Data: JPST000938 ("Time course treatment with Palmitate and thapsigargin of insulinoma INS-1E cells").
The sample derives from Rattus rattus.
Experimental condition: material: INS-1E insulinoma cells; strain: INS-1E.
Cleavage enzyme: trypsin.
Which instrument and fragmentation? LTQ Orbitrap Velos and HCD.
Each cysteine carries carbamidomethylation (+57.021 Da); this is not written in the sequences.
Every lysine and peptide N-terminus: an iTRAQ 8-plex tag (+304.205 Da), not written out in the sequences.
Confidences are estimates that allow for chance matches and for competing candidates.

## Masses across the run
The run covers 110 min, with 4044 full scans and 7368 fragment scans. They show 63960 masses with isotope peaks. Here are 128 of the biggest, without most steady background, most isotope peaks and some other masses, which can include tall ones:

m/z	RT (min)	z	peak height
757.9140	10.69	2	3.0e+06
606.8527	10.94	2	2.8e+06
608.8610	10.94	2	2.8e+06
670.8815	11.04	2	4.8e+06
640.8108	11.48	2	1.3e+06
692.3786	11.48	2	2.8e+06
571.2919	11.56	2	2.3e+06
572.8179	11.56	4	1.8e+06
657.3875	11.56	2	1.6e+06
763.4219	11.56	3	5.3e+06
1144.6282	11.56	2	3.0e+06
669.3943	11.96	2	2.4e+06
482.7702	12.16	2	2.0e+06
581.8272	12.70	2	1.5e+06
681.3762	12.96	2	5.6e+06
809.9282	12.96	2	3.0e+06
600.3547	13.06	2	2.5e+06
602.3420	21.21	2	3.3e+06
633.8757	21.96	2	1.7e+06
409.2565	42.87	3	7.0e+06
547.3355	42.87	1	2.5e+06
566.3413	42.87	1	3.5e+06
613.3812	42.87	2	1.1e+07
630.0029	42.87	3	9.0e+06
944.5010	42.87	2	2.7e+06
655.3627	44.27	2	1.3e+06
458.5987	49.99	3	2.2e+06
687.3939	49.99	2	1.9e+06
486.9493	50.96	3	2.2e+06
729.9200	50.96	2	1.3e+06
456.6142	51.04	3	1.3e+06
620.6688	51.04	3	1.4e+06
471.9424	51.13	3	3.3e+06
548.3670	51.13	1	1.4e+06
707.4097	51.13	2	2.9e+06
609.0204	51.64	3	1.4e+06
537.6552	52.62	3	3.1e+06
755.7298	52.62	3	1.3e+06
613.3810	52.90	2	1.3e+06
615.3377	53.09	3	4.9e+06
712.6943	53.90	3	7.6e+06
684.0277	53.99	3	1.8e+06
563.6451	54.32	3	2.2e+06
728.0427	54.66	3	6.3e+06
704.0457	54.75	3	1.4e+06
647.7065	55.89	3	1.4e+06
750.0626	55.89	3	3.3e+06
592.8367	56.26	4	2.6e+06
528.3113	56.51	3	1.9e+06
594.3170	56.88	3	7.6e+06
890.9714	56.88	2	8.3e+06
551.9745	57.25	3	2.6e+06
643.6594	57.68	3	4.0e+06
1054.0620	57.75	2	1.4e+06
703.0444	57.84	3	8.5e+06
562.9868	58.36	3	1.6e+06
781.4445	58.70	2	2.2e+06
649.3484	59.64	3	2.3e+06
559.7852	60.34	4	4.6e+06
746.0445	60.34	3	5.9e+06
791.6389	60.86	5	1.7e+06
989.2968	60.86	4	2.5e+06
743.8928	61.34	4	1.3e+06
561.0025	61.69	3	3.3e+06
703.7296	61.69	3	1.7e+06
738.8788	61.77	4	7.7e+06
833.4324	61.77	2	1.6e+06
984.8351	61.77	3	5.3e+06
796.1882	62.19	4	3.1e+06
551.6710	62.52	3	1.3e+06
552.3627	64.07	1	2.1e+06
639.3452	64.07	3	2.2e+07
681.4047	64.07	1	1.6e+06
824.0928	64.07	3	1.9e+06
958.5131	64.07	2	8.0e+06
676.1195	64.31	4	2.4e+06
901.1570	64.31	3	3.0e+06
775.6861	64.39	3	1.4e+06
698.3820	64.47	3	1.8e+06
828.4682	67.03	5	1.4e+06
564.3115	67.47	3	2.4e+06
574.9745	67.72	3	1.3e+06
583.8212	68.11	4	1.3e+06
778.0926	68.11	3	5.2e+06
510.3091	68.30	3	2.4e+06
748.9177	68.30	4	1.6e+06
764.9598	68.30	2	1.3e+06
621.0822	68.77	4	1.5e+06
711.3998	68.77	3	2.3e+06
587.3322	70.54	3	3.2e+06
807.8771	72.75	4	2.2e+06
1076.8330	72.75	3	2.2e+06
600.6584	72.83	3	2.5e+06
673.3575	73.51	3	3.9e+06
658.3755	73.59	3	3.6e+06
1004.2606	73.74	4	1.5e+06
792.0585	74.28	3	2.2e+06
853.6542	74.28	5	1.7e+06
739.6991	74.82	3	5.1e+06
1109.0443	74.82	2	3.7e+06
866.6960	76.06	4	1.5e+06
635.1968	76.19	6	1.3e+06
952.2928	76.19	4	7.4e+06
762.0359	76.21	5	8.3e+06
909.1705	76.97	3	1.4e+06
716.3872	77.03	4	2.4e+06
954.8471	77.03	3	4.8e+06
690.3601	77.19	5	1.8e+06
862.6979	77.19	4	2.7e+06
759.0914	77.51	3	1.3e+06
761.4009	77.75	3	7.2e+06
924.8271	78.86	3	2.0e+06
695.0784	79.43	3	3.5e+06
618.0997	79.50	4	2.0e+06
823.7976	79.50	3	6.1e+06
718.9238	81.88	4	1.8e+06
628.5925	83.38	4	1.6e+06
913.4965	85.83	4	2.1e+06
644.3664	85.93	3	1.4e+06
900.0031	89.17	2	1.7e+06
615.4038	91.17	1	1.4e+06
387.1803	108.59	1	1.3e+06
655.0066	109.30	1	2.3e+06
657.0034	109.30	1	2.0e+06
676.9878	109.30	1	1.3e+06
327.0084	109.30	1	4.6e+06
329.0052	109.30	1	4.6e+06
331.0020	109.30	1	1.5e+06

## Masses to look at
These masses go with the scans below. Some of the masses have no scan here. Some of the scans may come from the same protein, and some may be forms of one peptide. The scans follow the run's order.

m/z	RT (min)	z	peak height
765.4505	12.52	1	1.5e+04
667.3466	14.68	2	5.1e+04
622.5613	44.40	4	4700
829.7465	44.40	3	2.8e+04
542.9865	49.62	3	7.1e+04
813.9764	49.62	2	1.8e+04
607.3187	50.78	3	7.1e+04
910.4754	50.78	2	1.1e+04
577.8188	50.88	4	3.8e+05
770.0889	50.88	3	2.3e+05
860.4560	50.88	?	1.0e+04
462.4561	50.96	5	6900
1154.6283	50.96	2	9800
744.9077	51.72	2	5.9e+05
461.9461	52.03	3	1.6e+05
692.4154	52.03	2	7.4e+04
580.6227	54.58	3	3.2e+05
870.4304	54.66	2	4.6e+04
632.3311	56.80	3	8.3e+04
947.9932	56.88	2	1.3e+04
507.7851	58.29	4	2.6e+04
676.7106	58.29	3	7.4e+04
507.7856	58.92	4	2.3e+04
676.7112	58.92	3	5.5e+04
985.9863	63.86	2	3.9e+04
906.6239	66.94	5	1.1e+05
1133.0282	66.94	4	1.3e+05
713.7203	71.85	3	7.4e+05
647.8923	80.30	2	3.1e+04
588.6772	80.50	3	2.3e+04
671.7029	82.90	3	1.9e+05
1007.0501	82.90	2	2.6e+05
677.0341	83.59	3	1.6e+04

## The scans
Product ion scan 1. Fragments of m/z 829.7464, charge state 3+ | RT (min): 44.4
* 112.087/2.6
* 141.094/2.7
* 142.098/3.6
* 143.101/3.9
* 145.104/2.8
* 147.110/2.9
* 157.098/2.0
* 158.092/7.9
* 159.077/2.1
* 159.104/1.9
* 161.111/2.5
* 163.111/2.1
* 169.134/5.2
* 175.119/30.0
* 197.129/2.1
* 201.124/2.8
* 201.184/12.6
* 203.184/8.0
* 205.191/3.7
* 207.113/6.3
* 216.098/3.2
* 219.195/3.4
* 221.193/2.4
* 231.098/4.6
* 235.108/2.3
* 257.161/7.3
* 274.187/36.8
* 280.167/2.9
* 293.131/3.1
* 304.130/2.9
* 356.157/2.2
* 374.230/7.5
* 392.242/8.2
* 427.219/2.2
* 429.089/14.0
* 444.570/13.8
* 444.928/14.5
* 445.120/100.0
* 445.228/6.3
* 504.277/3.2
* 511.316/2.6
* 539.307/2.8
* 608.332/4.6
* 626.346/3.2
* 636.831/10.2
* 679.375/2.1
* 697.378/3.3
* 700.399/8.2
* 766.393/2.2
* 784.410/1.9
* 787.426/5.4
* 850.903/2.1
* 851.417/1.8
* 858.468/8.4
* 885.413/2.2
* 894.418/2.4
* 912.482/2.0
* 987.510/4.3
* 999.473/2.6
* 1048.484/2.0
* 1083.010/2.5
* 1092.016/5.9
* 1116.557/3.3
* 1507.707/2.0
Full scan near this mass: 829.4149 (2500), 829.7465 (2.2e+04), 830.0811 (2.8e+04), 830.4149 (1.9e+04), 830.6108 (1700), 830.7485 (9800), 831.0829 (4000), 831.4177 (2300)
Plausible peptides:
1. SFSASQSTDREEASPVTEVR (confident, 99%)
Ions assigned: 175.12 (y1+ +R), 274.19 (y2+ +V), 504.28 (y4+ +TE), 700.40 (y6+ +PV), 787.43 (y7+ +S), 858.47 (y8+ +A), 987.51 (y9+ +E), 1116.56 (y10+ +E), 636.83 (y11++ +R), 1048.48 (y19++), 392.24 (b1+ +S), 539.31 (b2+ +F), 626.35 (b3+ +S), 697.38 (b4+ +A), 784.41 (b5+ +S), 912.48 (b6+ +Q), 850.90 (b13++), 894.42 (b14++ +S), 158.09 (y1-NH3+), 257.16 (y2-NH3+), 608.33 (b3-H2O+), 679.38 (b4-H2O+), 766.39 (b5-H2O+), 885.41 (b14-H2O++), 511.32 (a2+), 427.22 (int PVTE), 112.09 (imm(R-NH3)), 851.42 (b13++ M+1)

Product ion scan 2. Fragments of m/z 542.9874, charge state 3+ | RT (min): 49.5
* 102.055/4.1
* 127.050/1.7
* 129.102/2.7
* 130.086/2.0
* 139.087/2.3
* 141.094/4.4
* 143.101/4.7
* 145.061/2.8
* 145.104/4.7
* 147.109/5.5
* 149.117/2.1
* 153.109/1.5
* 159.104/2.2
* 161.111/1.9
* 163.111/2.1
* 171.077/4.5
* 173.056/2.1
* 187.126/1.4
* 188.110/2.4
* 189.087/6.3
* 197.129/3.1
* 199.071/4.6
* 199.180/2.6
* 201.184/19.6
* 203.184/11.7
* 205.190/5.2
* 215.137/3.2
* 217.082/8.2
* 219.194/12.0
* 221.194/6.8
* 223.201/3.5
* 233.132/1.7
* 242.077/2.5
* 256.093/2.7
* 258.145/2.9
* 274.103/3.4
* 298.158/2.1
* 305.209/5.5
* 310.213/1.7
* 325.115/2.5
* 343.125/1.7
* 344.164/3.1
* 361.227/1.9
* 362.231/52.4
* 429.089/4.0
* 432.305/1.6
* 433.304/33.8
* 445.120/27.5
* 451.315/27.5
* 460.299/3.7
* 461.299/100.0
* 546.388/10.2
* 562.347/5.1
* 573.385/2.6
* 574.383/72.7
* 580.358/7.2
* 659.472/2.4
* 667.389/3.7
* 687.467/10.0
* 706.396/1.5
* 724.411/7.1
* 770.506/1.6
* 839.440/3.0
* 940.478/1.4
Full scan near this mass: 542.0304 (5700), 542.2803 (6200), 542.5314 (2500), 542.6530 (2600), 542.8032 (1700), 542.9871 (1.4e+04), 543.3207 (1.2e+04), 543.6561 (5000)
Plausible peptides:
1. GVLLTDGSEK (confident, 99%)
Ions assigned: 451.32 (y1+ +K), 580.36 (y2+ +E), 667.39 (y3+ +S), 724.41 (y4+ +G), 839.44 (y5+ +D), 940.48 (y6+ +T), 362.23 (b1+ +G), 461.30 (b2+ +V), 574.38 (b3+ +L), 687.47 (b4+ +L), 562.35 (y2-H2O+), 706.40 (y4-H2O+), 770.51 (b5-H2O+), 433.30 (a2+), 546.39 (a3+), 659.47 (a4+), 127.05 (int GS-H2O), 145.06 (int GS), 173.06 (int DG), 189.09 (int TD-CO), 197.13 (int LT-H2O), 199.07 (int TD-H2O), 215.14 (int LT), 217.08 (int TD), 256.09 (int TDG-H2O), 274.10 (int TDG), 102.06 (imm(E)), 305.21 (intact tag)

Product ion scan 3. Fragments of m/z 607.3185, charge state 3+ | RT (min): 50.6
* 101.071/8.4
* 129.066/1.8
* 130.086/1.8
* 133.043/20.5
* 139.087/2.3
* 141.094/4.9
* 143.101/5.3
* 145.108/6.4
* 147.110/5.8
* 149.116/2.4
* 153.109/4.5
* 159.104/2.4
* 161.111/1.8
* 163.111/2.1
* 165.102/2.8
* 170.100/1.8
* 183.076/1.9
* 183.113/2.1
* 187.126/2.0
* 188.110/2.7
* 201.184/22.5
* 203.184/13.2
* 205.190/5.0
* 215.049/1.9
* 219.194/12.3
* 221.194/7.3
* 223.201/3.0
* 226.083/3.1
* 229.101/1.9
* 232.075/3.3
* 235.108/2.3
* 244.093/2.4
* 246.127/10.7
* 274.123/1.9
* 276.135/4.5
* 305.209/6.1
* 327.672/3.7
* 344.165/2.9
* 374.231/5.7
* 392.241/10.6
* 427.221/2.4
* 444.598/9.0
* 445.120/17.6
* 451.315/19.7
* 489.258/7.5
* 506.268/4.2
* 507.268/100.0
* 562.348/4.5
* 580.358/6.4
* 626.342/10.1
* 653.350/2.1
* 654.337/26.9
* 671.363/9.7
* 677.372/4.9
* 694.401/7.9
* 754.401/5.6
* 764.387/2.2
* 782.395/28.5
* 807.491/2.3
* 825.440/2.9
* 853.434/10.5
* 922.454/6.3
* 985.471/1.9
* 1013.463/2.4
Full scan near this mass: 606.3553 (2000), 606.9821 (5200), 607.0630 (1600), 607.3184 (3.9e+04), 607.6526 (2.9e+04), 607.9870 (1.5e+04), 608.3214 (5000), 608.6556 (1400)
Plausible peptides:
1. SDFQACLNEK (confident, 99%)
Ions assigned: 451.32 (y1+ +K), 580.36 (y2+ +E), 694.40 (y3+ +N), 807.49 (y4+ +L), 392.24 (b1+ +S), 507.27 (b2+ +D), 654.34 (b3+ +F), 782.40 (b4+ +Q), 853.43 (b5+ +A), 1013.46 (b6+ +C), 562.35 (y2-H2O+), 677.37 (y3-NH3+), 489.26 (b2-H2O+), 764.39 (b4-H2O+), 626.34 (a3+), 754.40 (a4+), 825.44 (a5+), 985.47 (a6+), 226.08 (int NE-H2O), 232.08 (int AC), 244.09 (int NE), 246.13 (int CL-CO), 274.12 (int CL), 276.14 (int FQ), 101.07 (imm(Q)), 133.04 (imm(C(cam))), 305.21 (intact tag)

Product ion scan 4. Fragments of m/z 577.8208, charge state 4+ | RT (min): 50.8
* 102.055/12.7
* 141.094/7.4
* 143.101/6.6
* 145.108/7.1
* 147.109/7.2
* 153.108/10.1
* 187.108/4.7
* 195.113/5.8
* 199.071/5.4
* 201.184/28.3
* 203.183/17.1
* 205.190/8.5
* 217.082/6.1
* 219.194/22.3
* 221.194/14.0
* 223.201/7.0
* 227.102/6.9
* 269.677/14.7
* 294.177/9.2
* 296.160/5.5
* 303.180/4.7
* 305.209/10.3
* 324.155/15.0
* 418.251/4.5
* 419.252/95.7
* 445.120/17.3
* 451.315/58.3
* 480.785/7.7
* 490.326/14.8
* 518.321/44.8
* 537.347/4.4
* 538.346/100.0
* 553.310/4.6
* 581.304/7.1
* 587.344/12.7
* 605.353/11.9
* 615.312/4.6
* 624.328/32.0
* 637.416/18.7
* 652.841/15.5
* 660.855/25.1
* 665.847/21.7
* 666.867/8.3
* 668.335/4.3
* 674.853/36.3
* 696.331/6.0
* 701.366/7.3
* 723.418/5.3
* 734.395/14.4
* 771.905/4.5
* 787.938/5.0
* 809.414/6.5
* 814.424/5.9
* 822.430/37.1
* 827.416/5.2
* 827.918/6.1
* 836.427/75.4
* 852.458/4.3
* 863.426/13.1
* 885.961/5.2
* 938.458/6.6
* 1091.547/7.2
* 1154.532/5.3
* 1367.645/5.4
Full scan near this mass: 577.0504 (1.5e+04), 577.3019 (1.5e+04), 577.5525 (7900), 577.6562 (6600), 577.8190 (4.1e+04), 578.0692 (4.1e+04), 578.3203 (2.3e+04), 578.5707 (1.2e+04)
Plausible peptides:
1. NVSEELDRTPPEVSK (confident, 99%)
Ions assigned: 451.32 (y1+ +K), 538.35 (y2+ +S), 269.68 (y2++), 637.42 (y3+ +V), 480.79 (y6++ +PPE), 666.87 (y9++ +DRT), 723.42 (y10++ +L), 787.94 (y11++ +E), 852.46 (y12++ +E), 419.25 (b1+ +N), 518.32 (b2+ +V), 605.35 (b3+ +S), 734.40 (b4+ +E), 863.43 (b5+ +E), 1091.55 (b7+ +LD), 624.33 (b8++ +R), 674.85 (b9++ +T), 771.91 (b11++ +PP), 836.43 (b12++ +E), 885.96 (b13++ +V), 587.34 (b3-H2O+), 665.85 (b9-H2O++), 827.42 (b12-H2O++), 827.92 (b12-NH3++), 490.33 (a2+), 187.11 (int VS), 195.11 (int PP), 199.07 (int SE-H2O), 217.08 (int SE), 227.10 (int PE), 296.16 (int TPP), 324.16 (int PPE), 102.06 (imm(E)), 305.21 (intact tag)

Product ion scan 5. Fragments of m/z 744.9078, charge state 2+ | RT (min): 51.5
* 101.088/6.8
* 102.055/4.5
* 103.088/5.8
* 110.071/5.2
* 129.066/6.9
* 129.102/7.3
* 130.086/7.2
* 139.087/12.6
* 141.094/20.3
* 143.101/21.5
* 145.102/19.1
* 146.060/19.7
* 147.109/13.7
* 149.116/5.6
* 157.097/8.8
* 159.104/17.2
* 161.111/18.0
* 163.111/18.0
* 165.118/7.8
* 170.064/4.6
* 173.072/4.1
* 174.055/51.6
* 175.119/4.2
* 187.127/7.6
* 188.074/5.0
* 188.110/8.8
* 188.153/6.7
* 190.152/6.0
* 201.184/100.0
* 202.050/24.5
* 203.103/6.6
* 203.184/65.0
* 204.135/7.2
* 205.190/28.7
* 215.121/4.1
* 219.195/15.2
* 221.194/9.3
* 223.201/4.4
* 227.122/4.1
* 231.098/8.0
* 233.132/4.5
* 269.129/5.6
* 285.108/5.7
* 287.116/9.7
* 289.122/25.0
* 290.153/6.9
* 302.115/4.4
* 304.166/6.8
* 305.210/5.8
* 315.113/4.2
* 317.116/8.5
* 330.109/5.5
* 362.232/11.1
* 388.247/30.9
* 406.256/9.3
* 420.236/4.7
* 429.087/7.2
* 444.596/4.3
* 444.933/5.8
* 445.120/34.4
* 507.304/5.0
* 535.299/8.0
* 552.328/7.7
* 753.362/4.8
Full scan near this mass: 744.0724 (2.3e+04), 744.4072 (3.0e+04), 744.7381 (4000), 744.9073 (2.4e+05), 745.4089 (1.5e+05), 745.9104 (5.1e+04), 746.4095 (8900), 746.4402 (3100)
Plausible peptides: unassigned

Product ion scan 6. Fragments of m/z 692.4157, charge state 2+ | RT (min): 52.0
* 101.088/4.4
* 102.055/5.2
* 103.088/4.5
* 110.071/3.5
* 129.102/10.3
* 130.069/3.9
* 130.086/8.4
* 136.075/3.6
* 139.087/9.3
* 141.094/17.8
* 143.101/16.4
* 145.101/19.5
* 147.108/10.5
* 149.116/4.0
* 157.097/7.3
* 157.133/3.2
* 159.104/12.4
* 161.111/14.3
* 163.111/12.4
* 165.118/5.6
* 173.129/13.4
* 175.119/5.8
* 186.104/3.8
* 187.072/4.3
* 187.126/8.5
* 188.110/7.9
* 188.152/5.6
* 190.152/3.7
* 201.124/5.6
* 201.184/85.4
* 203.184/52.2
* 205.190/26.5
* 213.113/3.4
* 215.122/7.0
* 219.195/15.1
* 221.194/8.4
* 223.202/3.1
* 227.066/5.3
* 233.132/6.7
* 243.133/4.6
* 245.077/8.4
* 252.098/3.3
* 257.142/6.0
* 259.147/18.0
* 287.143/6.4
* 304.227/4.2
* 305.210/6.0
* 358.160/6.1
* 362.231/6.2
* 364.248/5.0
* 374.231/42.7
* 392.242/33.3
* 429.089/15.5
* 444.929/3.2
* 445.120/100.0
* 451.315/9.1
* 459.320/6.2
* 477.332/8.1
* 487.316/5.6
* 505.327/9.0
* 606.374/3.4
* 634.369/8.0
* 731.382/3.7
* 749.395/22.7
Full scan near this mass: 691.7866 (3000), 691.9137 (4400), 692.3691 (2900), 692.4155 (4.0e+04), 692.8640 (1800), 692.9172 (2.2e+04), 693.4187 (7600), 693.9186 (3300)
Plausible peptides:
1. SLEDALK (fairly confident, 85%)
Ions assigned: 451.32 (y1+ +K), 392.24 (b1+ +S), 505.33 (b2+ +L), 634.37 (b3+ +E), 749.40 (b4+ +D), 487.32 (b2-H2O+), 731.38 (b4-H2O+), 364.25 (a1+), 477.33 (a2+), 606.37 (a3+), 102.06 (imm(E)), 305.21 (intact tag)

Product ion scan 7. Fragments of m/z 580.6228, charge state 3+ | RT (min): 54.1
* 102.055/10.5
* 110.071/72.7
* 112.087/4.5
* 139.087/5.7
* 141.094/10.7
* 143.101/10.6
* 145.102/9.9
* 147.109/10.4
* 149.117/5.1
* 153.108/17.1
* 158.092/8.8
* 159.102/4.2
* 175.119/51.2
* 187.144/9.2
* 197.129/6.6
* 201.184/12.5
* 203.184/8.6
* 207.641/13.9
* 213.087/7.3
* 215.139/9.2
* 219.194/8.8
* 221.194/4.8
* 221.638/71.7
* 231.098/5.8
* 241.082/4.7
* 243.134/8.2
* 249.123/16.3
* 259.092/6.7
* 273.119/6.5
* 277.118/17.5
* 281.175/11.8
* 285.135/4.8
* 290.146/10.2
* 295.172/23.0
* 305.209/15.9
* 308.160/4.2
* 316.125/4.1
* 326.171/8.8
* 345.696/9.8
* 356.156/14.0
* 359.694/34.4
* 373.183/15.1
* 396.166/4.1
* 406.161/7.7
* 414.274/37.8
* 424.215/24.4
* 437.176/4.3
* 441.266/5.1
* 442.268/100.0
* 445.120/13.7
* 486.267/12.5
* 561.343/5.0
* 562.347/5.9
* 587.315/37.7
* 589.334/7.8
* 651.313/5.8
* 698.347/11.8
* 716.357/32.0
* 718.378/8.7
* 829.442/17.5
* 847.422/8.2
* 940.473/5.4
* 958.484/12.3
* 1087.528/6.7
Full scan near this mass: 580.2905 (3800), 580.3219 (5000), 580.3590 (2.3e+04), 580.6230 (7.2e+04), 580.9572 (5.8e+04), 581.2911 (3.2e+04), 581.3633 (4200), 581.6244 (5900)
Plausible peptides:
1. HFEELETIM[Oxidation]DR (confident, 99%)
Ions assigned: 175.12 (y1+ +R), 290.15 (y2+ +D), 437.18 (y3+ +M[Oxidation]), 651.31 (y5+ +TI), 442.27 (b1+ +H), 221.64 (b1++), 589.33 (b2+ +F), 295.17 (b2++), 718.38 (b3+ +E), 359.69 (b3++), 847.42 (b4+ +E), 424.22 (b4++), 158.09 (y1-NH3+), 273.12 (y2-NH3+), 373.18 (y3-CH4SO+), 486.27 (y4-CH4SO+), 587.32 (y5-CH4SO+), 716.36 (y6-CH4SO+), 829.44 (y7-CH4SO+), 958.48 (y8-CH4SO+), 1087.53 (y9-CH4SO+), 414.27 (a1+), 561.34 (a2+), 187.14 (int TI-CO), 197.13 (int TI-H2O), 213.09 (int ET-H2O), 215.14 (int TI), 231.10 (int ET), 241.08 (int EE-H2O), 243.13 (int EL), 249.12 (int FE-CO), 259.09 (int EE), 277.12 (int FE), 406.16 (int FEE), 102.06 (imm(E)), 110.07 (imm(H)), 112.09 (imm(R-NH3)), 305.21 (intact tag)

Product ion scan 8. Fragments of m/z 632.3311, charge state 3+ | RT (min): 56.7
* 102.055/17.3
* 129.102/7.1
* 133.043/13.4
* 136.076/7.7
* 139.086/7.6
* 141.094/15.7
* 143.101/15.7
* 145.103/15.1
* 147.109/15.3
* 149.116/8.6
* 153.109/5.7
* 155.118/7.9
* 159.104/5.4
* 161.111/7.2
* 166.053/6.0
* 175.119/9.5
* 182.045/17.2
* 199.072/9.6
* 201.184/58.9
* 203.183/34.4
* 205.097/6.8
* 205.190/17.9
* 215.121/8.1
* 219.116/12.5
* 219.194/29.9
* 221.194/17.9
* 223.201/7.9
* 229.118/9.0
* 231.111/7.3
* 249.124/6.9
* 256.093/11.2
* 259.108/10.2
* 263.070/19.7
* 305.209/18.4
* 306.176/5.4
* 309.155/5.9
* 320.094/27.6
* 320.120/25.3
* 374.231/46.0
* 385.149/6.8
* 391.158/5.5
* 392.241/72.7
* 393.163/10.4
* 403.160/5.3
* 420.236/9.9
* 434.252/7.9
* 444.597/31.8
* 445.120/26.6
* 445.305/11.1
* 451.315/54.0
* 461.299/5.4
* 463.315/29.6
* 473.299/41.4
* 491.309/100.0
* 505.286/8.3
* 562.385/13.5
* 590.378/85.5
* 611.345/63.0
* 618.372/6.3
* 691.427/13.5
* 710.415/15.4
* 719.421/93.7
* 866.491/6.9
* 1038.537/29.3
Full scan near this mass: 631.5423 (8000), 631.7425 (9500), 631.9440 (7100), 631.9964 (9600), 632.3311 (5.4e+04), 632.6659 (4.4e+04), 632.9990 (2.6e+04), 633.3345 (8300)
Plausible peptides:
1. SVVEFGDM[Oxidation]VCK (confident, 99%)
Ions assigned: 451.32 (y1+ +K), 611.35 (y2+ +C), 306.18 (y2++), 710.42 (y3+ +V), 392.24 (b1+ +S), 491.31 (b2+ +V), 590.38 (b3+ +V), 719.42 (b4+ +E), 866.49 (b5+ +F), 1038.54 (b7+ +GD), 473.30 (b2-H2O+), 463.32 (a2+), 562.39 (a3+), 691.43 (a4+), 205.10 (int FG), 229.12 (int VE), 263.07 (int DM[Oxidation]), 320.09 (int GDM[Oxidation]), 320.12 (int FGD), 102.06 (imm(E)), 133.04 (imm(C(cam))), 305.21 (intact tag)

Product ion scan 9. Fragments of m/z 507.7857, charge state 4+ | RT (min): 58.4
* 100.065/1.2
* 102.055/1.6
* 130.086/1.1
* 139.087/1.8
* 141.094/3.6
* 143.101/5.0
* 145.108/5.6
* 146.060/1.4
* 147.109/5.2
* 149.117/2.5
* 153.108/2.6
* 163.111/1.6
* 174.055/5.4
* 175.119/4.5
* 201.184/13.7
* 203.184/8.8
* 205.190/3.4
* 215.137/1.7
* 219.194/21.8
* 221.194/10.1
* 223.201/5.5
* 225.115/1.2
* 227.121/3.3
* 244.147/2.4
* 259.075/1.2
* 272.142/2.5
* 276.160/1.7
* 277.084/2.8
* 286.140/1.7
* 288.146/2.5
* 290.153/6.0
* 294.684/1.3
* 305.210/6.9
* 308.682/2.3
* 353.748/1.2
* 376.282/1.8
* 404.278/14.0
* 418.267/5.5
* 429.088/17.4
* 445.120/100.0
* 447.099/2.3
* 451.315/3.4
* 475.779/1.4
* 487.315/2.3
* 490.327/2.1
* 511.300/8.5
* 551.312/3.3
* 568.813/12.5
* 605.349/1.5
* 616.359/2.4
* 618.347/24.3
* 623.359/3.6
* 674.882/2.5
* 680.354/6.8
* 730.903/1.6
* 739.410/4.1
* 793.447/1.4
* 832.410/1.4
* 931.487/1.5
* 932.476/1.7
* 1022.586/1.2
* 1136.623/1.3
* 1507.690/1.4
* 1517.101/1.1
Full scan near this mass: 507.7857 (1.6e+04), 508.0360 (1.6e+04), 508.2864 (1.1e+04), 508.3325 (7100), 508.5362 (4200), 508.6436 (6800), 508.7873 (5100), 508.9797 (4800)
Plausible peptides:
1. VM[Oxidation]EIVDADEKVR (confident, 99%)
Ions assigned: 175.12 (y1+ +R), 353.75 (y3++ +KV), 418.27 (y4++ +E), 475.78 (y5++ +D), 511.30 (y6++ +A), 1136.62 (y7+ +D), 568.81 (y7++), 618.35 (y8++ +V), 674.88 (y9++ +I), 739.41 (y10++ +E), 404.28 (b1+ +V), 551.31 (b2+ +M[Oxidation]), 680.35 (b3+ +E), 793.45 (b4+ +I), 730.90 (y10-NH3++), 487.32 (b2-CH4SO+), 616.36 (b3-CH4SO+), 376.28 (a1+), 286.14 (int VDA), 102.06 (imm(E)), 305.21 (intact tag)

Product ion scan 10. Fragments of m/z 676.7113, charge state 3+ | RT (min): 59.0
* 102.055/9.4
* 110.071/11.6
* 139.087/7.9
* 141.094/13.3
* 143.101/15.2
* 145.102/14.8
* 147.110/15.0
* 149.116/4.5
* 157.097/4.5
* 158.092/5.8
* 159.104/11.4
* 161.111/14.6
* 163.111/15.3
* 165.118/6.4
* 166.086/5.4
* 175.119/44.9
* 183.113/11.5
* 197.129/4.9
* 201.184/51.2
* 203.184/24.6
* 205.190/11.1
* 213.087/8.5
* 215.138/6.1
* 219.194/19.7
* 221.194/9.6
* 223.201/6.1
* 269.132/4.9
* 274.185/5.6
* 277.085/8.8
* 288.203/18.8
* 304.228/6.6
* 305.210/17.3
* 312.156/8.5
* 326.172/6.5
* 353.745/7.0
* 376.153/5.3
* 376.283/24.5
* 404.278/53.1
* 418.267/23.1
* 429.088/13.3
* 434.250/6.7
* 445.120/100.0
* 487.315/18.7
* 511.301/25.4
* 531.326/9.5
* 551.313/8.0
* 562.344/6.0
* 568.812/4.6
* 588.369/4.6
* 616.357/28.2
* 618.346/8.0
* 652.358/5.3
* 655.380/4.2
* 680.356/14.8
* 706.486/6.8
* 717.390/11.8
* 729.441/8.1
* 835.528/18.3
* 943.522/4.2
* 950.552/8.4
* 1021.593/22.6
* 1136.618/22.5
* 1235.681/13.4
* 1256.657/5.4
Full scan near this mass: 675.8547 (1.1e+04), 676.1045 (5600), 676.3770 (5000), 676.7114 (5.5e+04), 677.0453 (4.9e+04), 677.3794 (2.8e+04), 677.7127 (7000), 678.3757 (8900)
Same neutral mass as scan 9, at another charge. Shared peaks include that scan's b3+, y1+, y3++, y4++, y6++, y7+, y7++ and y8++.
Plausible peptides:
1. VM[Oxidation]EIVDADEKVR (confident, 99%)
Ions assigned: 175.12 (y1+ +R), 274.19 (y2+ +V), 706.49 (y3+ +K), 353.75 (y3++), 835.53 (y4+ +E), 418.27 (y4++), 950.55 (y5+ +D), 1021.59 (y6+ +A), 511.30 (y6++), 1136.62 (y7+ +D), 568.81 (y7++), 1235.68 (y8+ +V), 618.35 (y8++), 404.28 (b1+ +V), 551.31 (b2+ +M[Oxidation]), 680.36 (b3+ +E), 158.09 (y1-NH3+), 487.32 (b2-CH4SO+), 616.36 (b3-CH4SO+), 729.44 (b4-CH4SO+), 376.28 (a1+), 652.36 (a3+), 655.38 (precursor-CH4SO+++), 102.06 (imm(E)), 305.21 (intact tag)

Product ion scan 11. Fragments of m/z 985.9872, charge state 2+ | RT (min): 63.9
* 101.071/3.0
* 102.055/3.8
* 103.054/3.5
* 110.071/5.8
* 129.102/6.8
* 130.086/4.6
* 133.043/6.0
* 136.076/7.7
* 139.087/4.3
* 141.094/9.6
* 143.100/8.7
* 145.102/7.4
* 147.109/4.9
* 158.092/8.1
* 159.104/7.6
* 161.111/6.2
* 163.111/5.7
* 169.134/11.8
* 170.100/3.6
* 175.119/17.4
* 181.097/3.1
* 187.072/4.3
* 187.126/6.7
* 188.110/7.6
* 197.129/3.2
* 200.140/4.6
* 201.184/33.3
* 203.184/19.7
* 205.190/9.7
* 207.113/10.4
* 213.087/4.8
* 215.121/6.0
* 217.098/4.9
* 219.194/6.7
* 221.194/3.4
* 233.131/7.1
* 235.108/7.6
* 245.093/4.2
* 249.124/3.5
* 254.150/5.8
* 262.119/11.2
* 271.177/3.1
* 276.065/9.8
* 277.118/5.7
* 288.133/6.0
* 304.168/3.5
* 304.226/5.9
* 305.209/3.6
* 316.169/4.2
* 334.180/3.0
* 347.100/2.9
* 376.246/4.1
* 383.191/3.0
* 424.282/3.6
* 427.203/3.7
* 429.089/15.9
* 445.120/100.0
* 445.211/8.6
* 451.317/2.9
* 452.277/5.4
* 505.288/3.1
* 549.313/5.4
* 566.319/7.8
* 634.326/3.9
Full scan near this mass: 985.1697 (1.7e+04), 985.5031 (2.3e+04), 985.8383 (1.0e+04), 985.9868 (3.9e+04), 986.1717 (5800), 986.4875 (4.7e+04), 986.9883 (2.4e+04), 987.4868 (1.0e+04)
Plausible peptides: no peptide assigned

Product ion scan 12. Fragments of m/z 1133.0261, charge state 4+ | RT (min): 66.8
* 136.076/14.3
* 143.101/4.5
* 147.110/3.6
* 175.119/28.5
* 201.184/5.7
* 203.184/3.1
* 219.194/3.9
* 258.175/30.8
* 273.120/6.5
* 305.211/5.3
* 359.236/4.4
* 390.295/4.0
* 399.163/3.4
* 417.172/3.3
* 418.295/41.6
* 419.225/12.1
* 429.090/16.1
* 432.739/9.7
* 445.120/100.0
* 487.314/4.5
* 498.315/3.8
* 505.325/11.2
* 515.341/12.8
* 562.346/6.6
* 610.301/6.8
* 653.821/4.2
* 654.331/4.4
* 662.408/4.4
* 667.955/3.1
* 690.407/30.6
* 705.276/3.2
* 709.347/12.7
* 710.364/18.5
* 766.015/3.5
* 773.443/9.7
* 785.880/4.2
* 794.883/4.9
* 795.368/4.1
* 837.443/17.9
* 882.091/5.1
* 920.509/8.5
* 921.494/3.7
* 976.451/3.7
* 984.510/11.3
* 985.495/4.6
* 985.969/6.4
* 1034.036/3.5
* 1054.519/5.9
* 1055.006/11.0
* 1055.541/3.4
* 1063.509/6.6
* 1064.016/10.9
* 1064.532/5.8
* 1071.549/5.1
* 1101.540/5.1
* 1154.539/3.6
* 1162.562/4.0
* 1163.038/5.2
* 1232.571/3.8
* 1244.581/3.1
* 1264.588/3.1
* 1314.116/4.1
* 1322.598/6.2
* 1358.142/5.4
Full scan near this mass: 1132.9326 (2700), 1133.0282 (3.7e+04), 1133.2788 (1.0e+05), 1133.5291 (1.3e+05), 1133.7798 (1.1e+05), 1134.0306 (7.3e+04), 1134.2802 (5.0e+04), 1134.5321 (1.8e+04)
Plausible peptides:
1. LSGQM[Oxidation]FSTGSGNTYAYGVM[Oxidation]DSGYRQDLSPEEAYDLARR (fairly confident, 90%)
Ions assigned: 175.12 (y1+ +R), 515.34 (y4+ +LAR), 258.18 (y4++), 432.74 (y7++ +AYD), 610.30 (y10++ +PEE), 653.82 (y11++ +S), 710.36 (y12++ +L), 1063.51 (y18++), 709.35 (y18+++), 418.30 (b1+ +L), 505.33 (b2+ +S), 562.35 (b3+ +G), 690.41 (b4+ +Q), 837.44 (b5+ +M[Oxidation]), 984.51 (b6+ +F), 1071.55 (b7+ +S), 498.32 (y4-NH3+), 1055.01 (y18-NH3++), 487.31 (b2-H2O+), 773.44 (b5-CH4SO+), 920.51 (b6-CH4SO+), 1054.52 (b7-NH3+), 390.30 (a1+), 662.41 (a4+), 273.12 (int SGQ), 705.28 (int PEEAYD), 136.08 (imm(Y)), 305.21 (intact tag), 654.33 (y11++ M+1), 1064.02 (y18++ M+1), 1064.53 (y18++ M+2)

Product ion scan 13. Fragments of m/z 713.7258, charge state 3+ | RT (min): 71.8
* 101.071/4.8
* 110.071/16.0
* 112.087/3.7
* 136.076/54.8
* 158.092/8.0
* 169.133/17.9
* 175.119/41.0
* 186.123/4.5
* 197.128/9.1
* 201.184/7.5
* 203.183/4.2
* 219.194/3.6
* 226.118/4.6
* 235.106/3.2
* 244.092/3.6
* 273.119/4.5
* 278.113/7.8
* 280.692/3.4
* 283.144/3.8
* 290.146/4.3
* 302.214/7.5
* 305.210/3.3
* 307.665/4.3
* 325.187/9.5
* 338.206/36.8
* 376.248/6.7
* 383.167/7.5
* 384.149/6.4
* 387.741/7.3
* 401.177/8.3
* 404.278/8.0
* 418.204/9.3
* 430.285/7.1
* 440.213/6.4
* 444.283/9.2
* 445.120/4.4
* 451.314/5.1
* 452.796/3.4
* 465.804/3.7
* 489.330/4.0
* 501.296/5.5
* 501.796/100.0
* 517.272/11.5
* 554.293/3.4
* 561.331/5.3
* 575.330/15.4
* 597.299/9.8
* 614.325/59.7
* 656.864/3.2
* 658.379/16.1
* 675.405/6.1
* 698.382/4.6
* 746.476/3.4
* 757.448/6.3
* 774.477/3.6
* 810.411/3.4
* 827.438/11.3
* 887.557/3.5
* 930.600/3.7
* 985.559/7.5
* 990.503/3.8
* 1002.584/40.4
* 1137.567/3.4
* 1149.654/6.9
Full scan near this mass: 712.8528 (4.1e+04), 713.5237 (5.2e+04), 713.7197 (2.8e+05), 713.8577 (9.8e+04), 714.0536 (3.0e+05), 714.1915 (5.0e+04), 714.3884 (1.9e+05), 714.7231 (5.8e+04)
Plausible peptides:
1. VRDVLDFYNVPVQDR (fairly confident, 90%)
Ions assigned: 175.12 (y1+ +R), 290.15 (y2+ +D), 418.20 (y3+ +Q), 517.27 (y4+ +V), 614.33 (y5+ +P), 307.67 (y5++), 827.44 (y7+ +NV), 990.50 (y8+ +Y), 1137.57 (y9+ +F), 404.28 (b1+ +V), 280.69 (b2++ +R), 675.41 (b3+ +D), 338.21 (b3++), 774.48 (b4+ +V), 387.74 (b4++), 887.56 (b5+ +L), 444.28 (b5++), 1002.58 (b6+ +D), 501.80 (b6++), 1149.65 (b7+ +F), 575.33 (b7++), 656.86 (b8++ +Y), 158.09 (y1-NH3+), 273.12 (y2-NH3+), 401.18 (y3-NH3+), 597.30 (y5-NH3+), 810.41 (y7-NH3+), 658.38 (b3-NH3+), 757.45 (b4-NH3+), 985.56 (b6-NH3+), 746.48 (a4+), 169.13 (int VP-CO), 197.13 (int VP), 244.09 (int QD), 278.11 (int YN), 325.19 (int PVQ), 440.21 (int PVQD), 101.07 (imm(Q)), 112.09 (imm(R-NH3)), 136.08 (imm(Y)), 305.21 (intact tag)

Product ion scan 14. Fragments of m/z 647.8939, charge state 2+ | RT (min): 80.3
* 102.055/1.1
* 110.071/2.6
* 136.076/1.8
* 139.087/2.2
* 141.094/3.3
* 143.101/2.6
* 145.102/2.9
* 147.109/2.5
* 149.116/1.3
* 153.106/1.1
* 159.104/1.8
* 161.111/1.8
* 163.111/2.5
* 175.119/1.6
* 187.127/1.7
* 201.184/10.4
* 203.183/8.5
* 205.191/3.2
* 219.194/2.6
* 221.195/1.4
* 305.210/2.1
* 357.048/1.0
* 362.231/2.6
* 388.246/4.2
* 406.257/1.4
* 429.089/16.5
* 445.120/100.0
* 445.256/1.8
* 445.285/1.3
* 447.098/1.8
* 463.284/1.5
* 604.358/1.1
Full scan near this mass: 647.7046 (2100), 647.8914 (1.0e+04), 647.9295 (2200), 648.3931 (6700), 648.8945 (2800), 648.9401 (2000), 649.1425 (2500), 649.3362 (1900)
Plausible peptides: not identified

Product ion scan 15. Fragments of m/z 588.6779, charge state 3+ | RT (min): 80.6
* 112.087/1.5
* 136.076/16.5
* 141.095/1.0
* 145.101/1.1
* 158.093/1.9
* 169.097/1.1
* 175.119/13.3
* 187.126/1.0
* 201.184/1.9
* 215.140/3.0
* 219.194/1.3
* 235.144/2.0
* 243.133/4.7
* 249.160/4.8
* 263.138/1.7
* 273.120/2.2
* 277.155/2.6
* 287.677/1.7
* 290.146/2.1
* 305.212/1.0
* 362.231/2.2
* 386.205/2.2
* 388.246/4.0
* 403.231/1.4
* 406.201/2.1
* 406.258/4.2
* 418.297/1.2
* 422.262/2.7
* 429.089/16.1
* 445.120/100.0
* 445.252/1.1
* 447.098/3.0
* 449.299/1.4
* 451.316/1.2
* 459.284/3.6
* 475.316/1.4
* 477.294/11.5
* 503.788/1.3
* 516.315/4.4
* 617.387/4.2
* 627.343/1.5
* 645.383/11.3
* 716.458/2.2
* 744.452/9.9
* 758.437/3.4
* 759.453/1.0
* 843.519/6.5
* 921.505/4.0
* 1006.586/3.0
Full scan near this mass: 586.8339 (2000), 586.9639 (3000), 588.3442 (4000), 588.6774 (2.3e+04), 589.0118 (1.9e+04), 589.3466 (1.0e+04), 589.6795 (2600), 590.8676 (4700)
Plausible peptides:
1. TAPAVVYIEILDR (confident, 99%)
Ions assigned: 175.12 (y1+ +R), 290.15 (y2+ +D), 403.23 (y3+ +L), 516.32 (y4+ +I), 758.44 (y6+ +IE), 921.51 (y7+ +Y), 406.26 (b1+ +T), 477.29 (b2+ +A), 645.38 (b4+ +PA), 744.45 (b5+ +V), 843.52 (b6+ +V), 1006.59 (b7+ +Y), 158.09 (y1-NH3+), 273.12 (y2-NH3+), 386.21 (y3-NH3+), 627.34 (y5-H2O+), 459.28 (b2-H2O+), 449.30 (a2+), 617.39 (a4+), 716.46 (a5+), 406.20 (int YIE), 112.09 (imm(R-NH3)), 136.08 (imm(Y)), 305.21 (intact tag), 759.45 (y6+ M+1)

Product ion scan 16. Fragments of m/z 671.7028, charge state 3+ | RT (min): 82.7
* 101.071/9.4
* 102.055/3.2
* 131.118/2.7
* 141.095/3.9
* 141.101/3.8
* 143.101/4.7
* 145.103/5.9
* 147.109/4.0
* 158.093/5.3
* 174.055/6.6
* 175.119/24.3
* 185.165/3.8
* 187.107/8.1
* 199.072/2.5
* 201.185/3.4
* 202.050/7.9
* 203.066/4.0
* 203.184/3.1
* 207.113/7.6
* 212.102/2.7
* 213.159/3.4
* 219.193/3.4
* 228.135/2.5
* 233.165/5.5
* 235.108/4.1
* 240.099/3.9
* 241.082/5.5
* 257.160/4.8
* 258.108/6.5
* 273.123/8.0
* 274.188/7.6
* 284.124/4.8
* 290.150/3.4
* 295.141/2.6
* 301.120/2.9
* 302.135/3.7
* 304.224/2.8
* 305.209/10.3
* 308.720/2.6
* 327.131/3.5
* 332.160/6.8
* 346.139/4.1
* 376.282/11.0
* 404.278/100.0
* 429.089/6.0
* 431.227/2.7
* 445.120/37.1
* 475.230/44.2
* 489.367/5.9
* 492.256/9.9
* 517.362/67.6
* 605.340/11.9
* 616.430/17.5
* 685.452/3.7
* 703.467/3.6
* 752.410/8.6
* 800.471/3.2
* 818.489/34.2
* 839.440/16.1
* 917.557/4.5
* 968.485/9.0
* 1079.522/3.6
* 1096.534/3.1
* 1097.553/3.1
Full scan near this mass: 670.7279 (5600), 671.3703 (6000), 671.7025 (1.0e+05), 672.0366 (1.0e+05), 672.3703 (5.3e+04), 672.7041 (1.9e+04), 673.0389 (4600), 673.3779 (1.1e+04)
Plausible peptides:
1. VIVSDVQESFIW[Dioxidation]VR (fairly confident, 90%)
Ions assigned: 175.12 (y1+ +R), 274.19 (y2+ +V), 492.26 (y3+ +W[Dioxidation]), 605.34 (y4+ +I), 752.41 (y5+ +F), 839.44 (y6+ +S), 968.49 (y7+ +E), 1096.53 (y8+ +Q), 404.28 (b1+ +V), 517.36 (b2+ +I), 616.43 (b3+ +V), 703.47 (b4+ +S), 818.49 (b5+ +D), 917.56 (b6+ +V), 158.09 (y1-NH3+), 257.16 (y2-NH3+), 475.23 (y3-NH3+), 1079.52 (y8-NH3+), 685.45 (b4-H2O+), 800.47 (b5-H2O+), 376.28 (a1+), 489.37 (a2+), 185.17 (int IV-CO), 187.11 (int VS), 203.07 (int SD), 207.11 (int SF-CO), 213.16 (int IV), 228.14 (int VQ), 235.11 (int SF), 240.10 (int QE-H2O), 258.11 (int QE), 284.12 (int VSD-H2O), 302.14 (int VSD), 332.16 (int IW[Dioxidation]), 431.23 (int IW[Dioxidation]V), 101.07 (imm(Q)), 102.06 (imm(E)), 305.21 (intact tag), 1097.55 (y8+ M+1)

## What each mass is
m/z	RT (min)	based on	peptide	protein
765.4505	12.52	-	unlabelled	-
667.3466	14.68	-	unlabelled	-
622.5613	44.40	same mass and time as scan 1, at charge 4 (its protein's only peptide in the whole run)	SFSASQSTDREEASPVTEVR	Zbtb21 (rests on one peptide)
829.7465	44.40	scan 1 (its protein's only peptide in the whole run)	SFSASQSTDREEASPVTEVR	Zbtb21 (rests on one peptide)
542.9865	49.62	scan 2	GVLLTDGSEK	Smarca4
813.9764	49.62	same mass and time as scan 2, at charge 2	GVLLTDGSEK	Smarca4
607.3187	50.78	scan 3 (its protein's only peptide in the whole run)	SDFQACLNEK	Ireb2 (rests on one peptide)
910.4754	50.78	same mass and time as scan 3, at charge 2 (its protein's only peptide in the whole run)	SDFQACLNEK	Ireb2 (rests on one peptide)
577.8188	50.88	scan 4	NVSEELDRTPPEVSK	Sf3b3
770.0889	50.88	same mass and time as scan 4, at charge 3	NVSEELDRTPPEVSK	Sf3b3
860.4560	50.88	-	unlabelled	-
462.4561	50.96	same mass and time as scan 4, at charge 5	NVSEELDRTPPEVSK	Sf3b3
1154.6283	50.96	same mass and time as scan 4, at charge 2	NVSEELDRTPPEVSK	Sf3b3
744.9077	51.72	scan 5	unlabelled	-
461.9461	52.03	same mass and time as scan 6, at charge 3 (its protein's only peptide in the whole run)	SLEDALK	Tmem214 (rests on one peptide)
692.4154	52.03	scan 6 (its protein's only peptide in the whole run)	SLEDALK	Tmem214 (rests on one peptide)
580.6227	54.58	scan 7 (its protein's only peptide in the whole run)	HFEELETIM[Oxidation]DR	Smarcc2 (rests on one peptide)
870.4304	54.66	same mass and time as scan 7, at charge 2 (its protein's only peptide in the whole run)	HFEELETIM[Oxidation]DR	Smarcc2 (rests on one peptide)
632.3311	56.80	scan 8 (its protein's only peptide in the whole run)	SVVEFGDM[Oxidation]VCK	Atrx (rests on one peptide)
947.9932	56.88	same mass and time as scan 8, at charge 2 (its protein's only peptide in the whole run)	SVVEFGDM[Oxidation]VCK	Atrx (rests on one peptide)
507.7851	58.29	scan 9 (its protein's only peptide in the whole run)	VM[Oxidation]EIVDADEKVR	Supt16h (rests on one peptide)
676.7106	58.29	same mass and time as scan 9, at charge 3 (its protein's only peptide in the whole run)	VM[Oxidation]EIVDADEKVR	Supt16h (rests on one peptide)
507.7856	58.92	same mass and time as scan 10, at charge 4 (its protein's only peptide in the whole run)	VM[Oxidation]EIVDADEKVR	Supt16h (rests on one peptide)
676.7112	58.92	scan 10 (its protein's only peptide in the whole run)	VM[Oxidation]EIVDADEKVR	Supt16h (rests on one peptide)
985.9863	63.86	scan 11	unlabelled	-
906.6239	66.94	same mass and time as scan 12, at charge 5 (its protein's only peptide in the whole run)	LSGQM[Oxidation]FSTGSGNTYAYGVM[Oxidation]DSGYRQDLSPEEAYDLARR	Psmb8 (rests on one peptide)
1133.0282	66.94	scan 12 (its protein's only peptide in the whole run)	LSGQM[Oxidation]FSTGSGNTYAYGVM[Oxidation]DSGYRQDLSPEEAYDLARR	Psmb8 (rests on one peptide)
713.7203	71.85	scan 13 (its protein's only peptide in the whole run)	VRDVLDFYNVPVQDR	Large ribosomal subunit protein mL50 (A0A8I6AF38) (rests on one peptide)
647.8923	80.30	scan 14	unlabelled	-
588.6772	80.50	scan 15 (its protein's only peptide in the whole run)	TAPAVVYIEILDR	Htra2 (rests on one peptide)
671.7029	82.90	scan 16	VIVSDVQESFIW[Dioxidation]VR	Sf3b3
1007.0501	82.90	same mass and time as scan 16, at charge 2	VIVSDVQESFIW[Dioxidation]VR	Sf3b3
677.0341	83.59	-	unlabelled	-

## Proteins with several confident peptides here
- Scans 4 and 16: 2 peptides of Splicing factor 3B subunit 3 (Sf3b3, E9PT66, Rattus norvegicus). These scans cover residues 1000-1013 and 1192-1206 of its 1217 residues.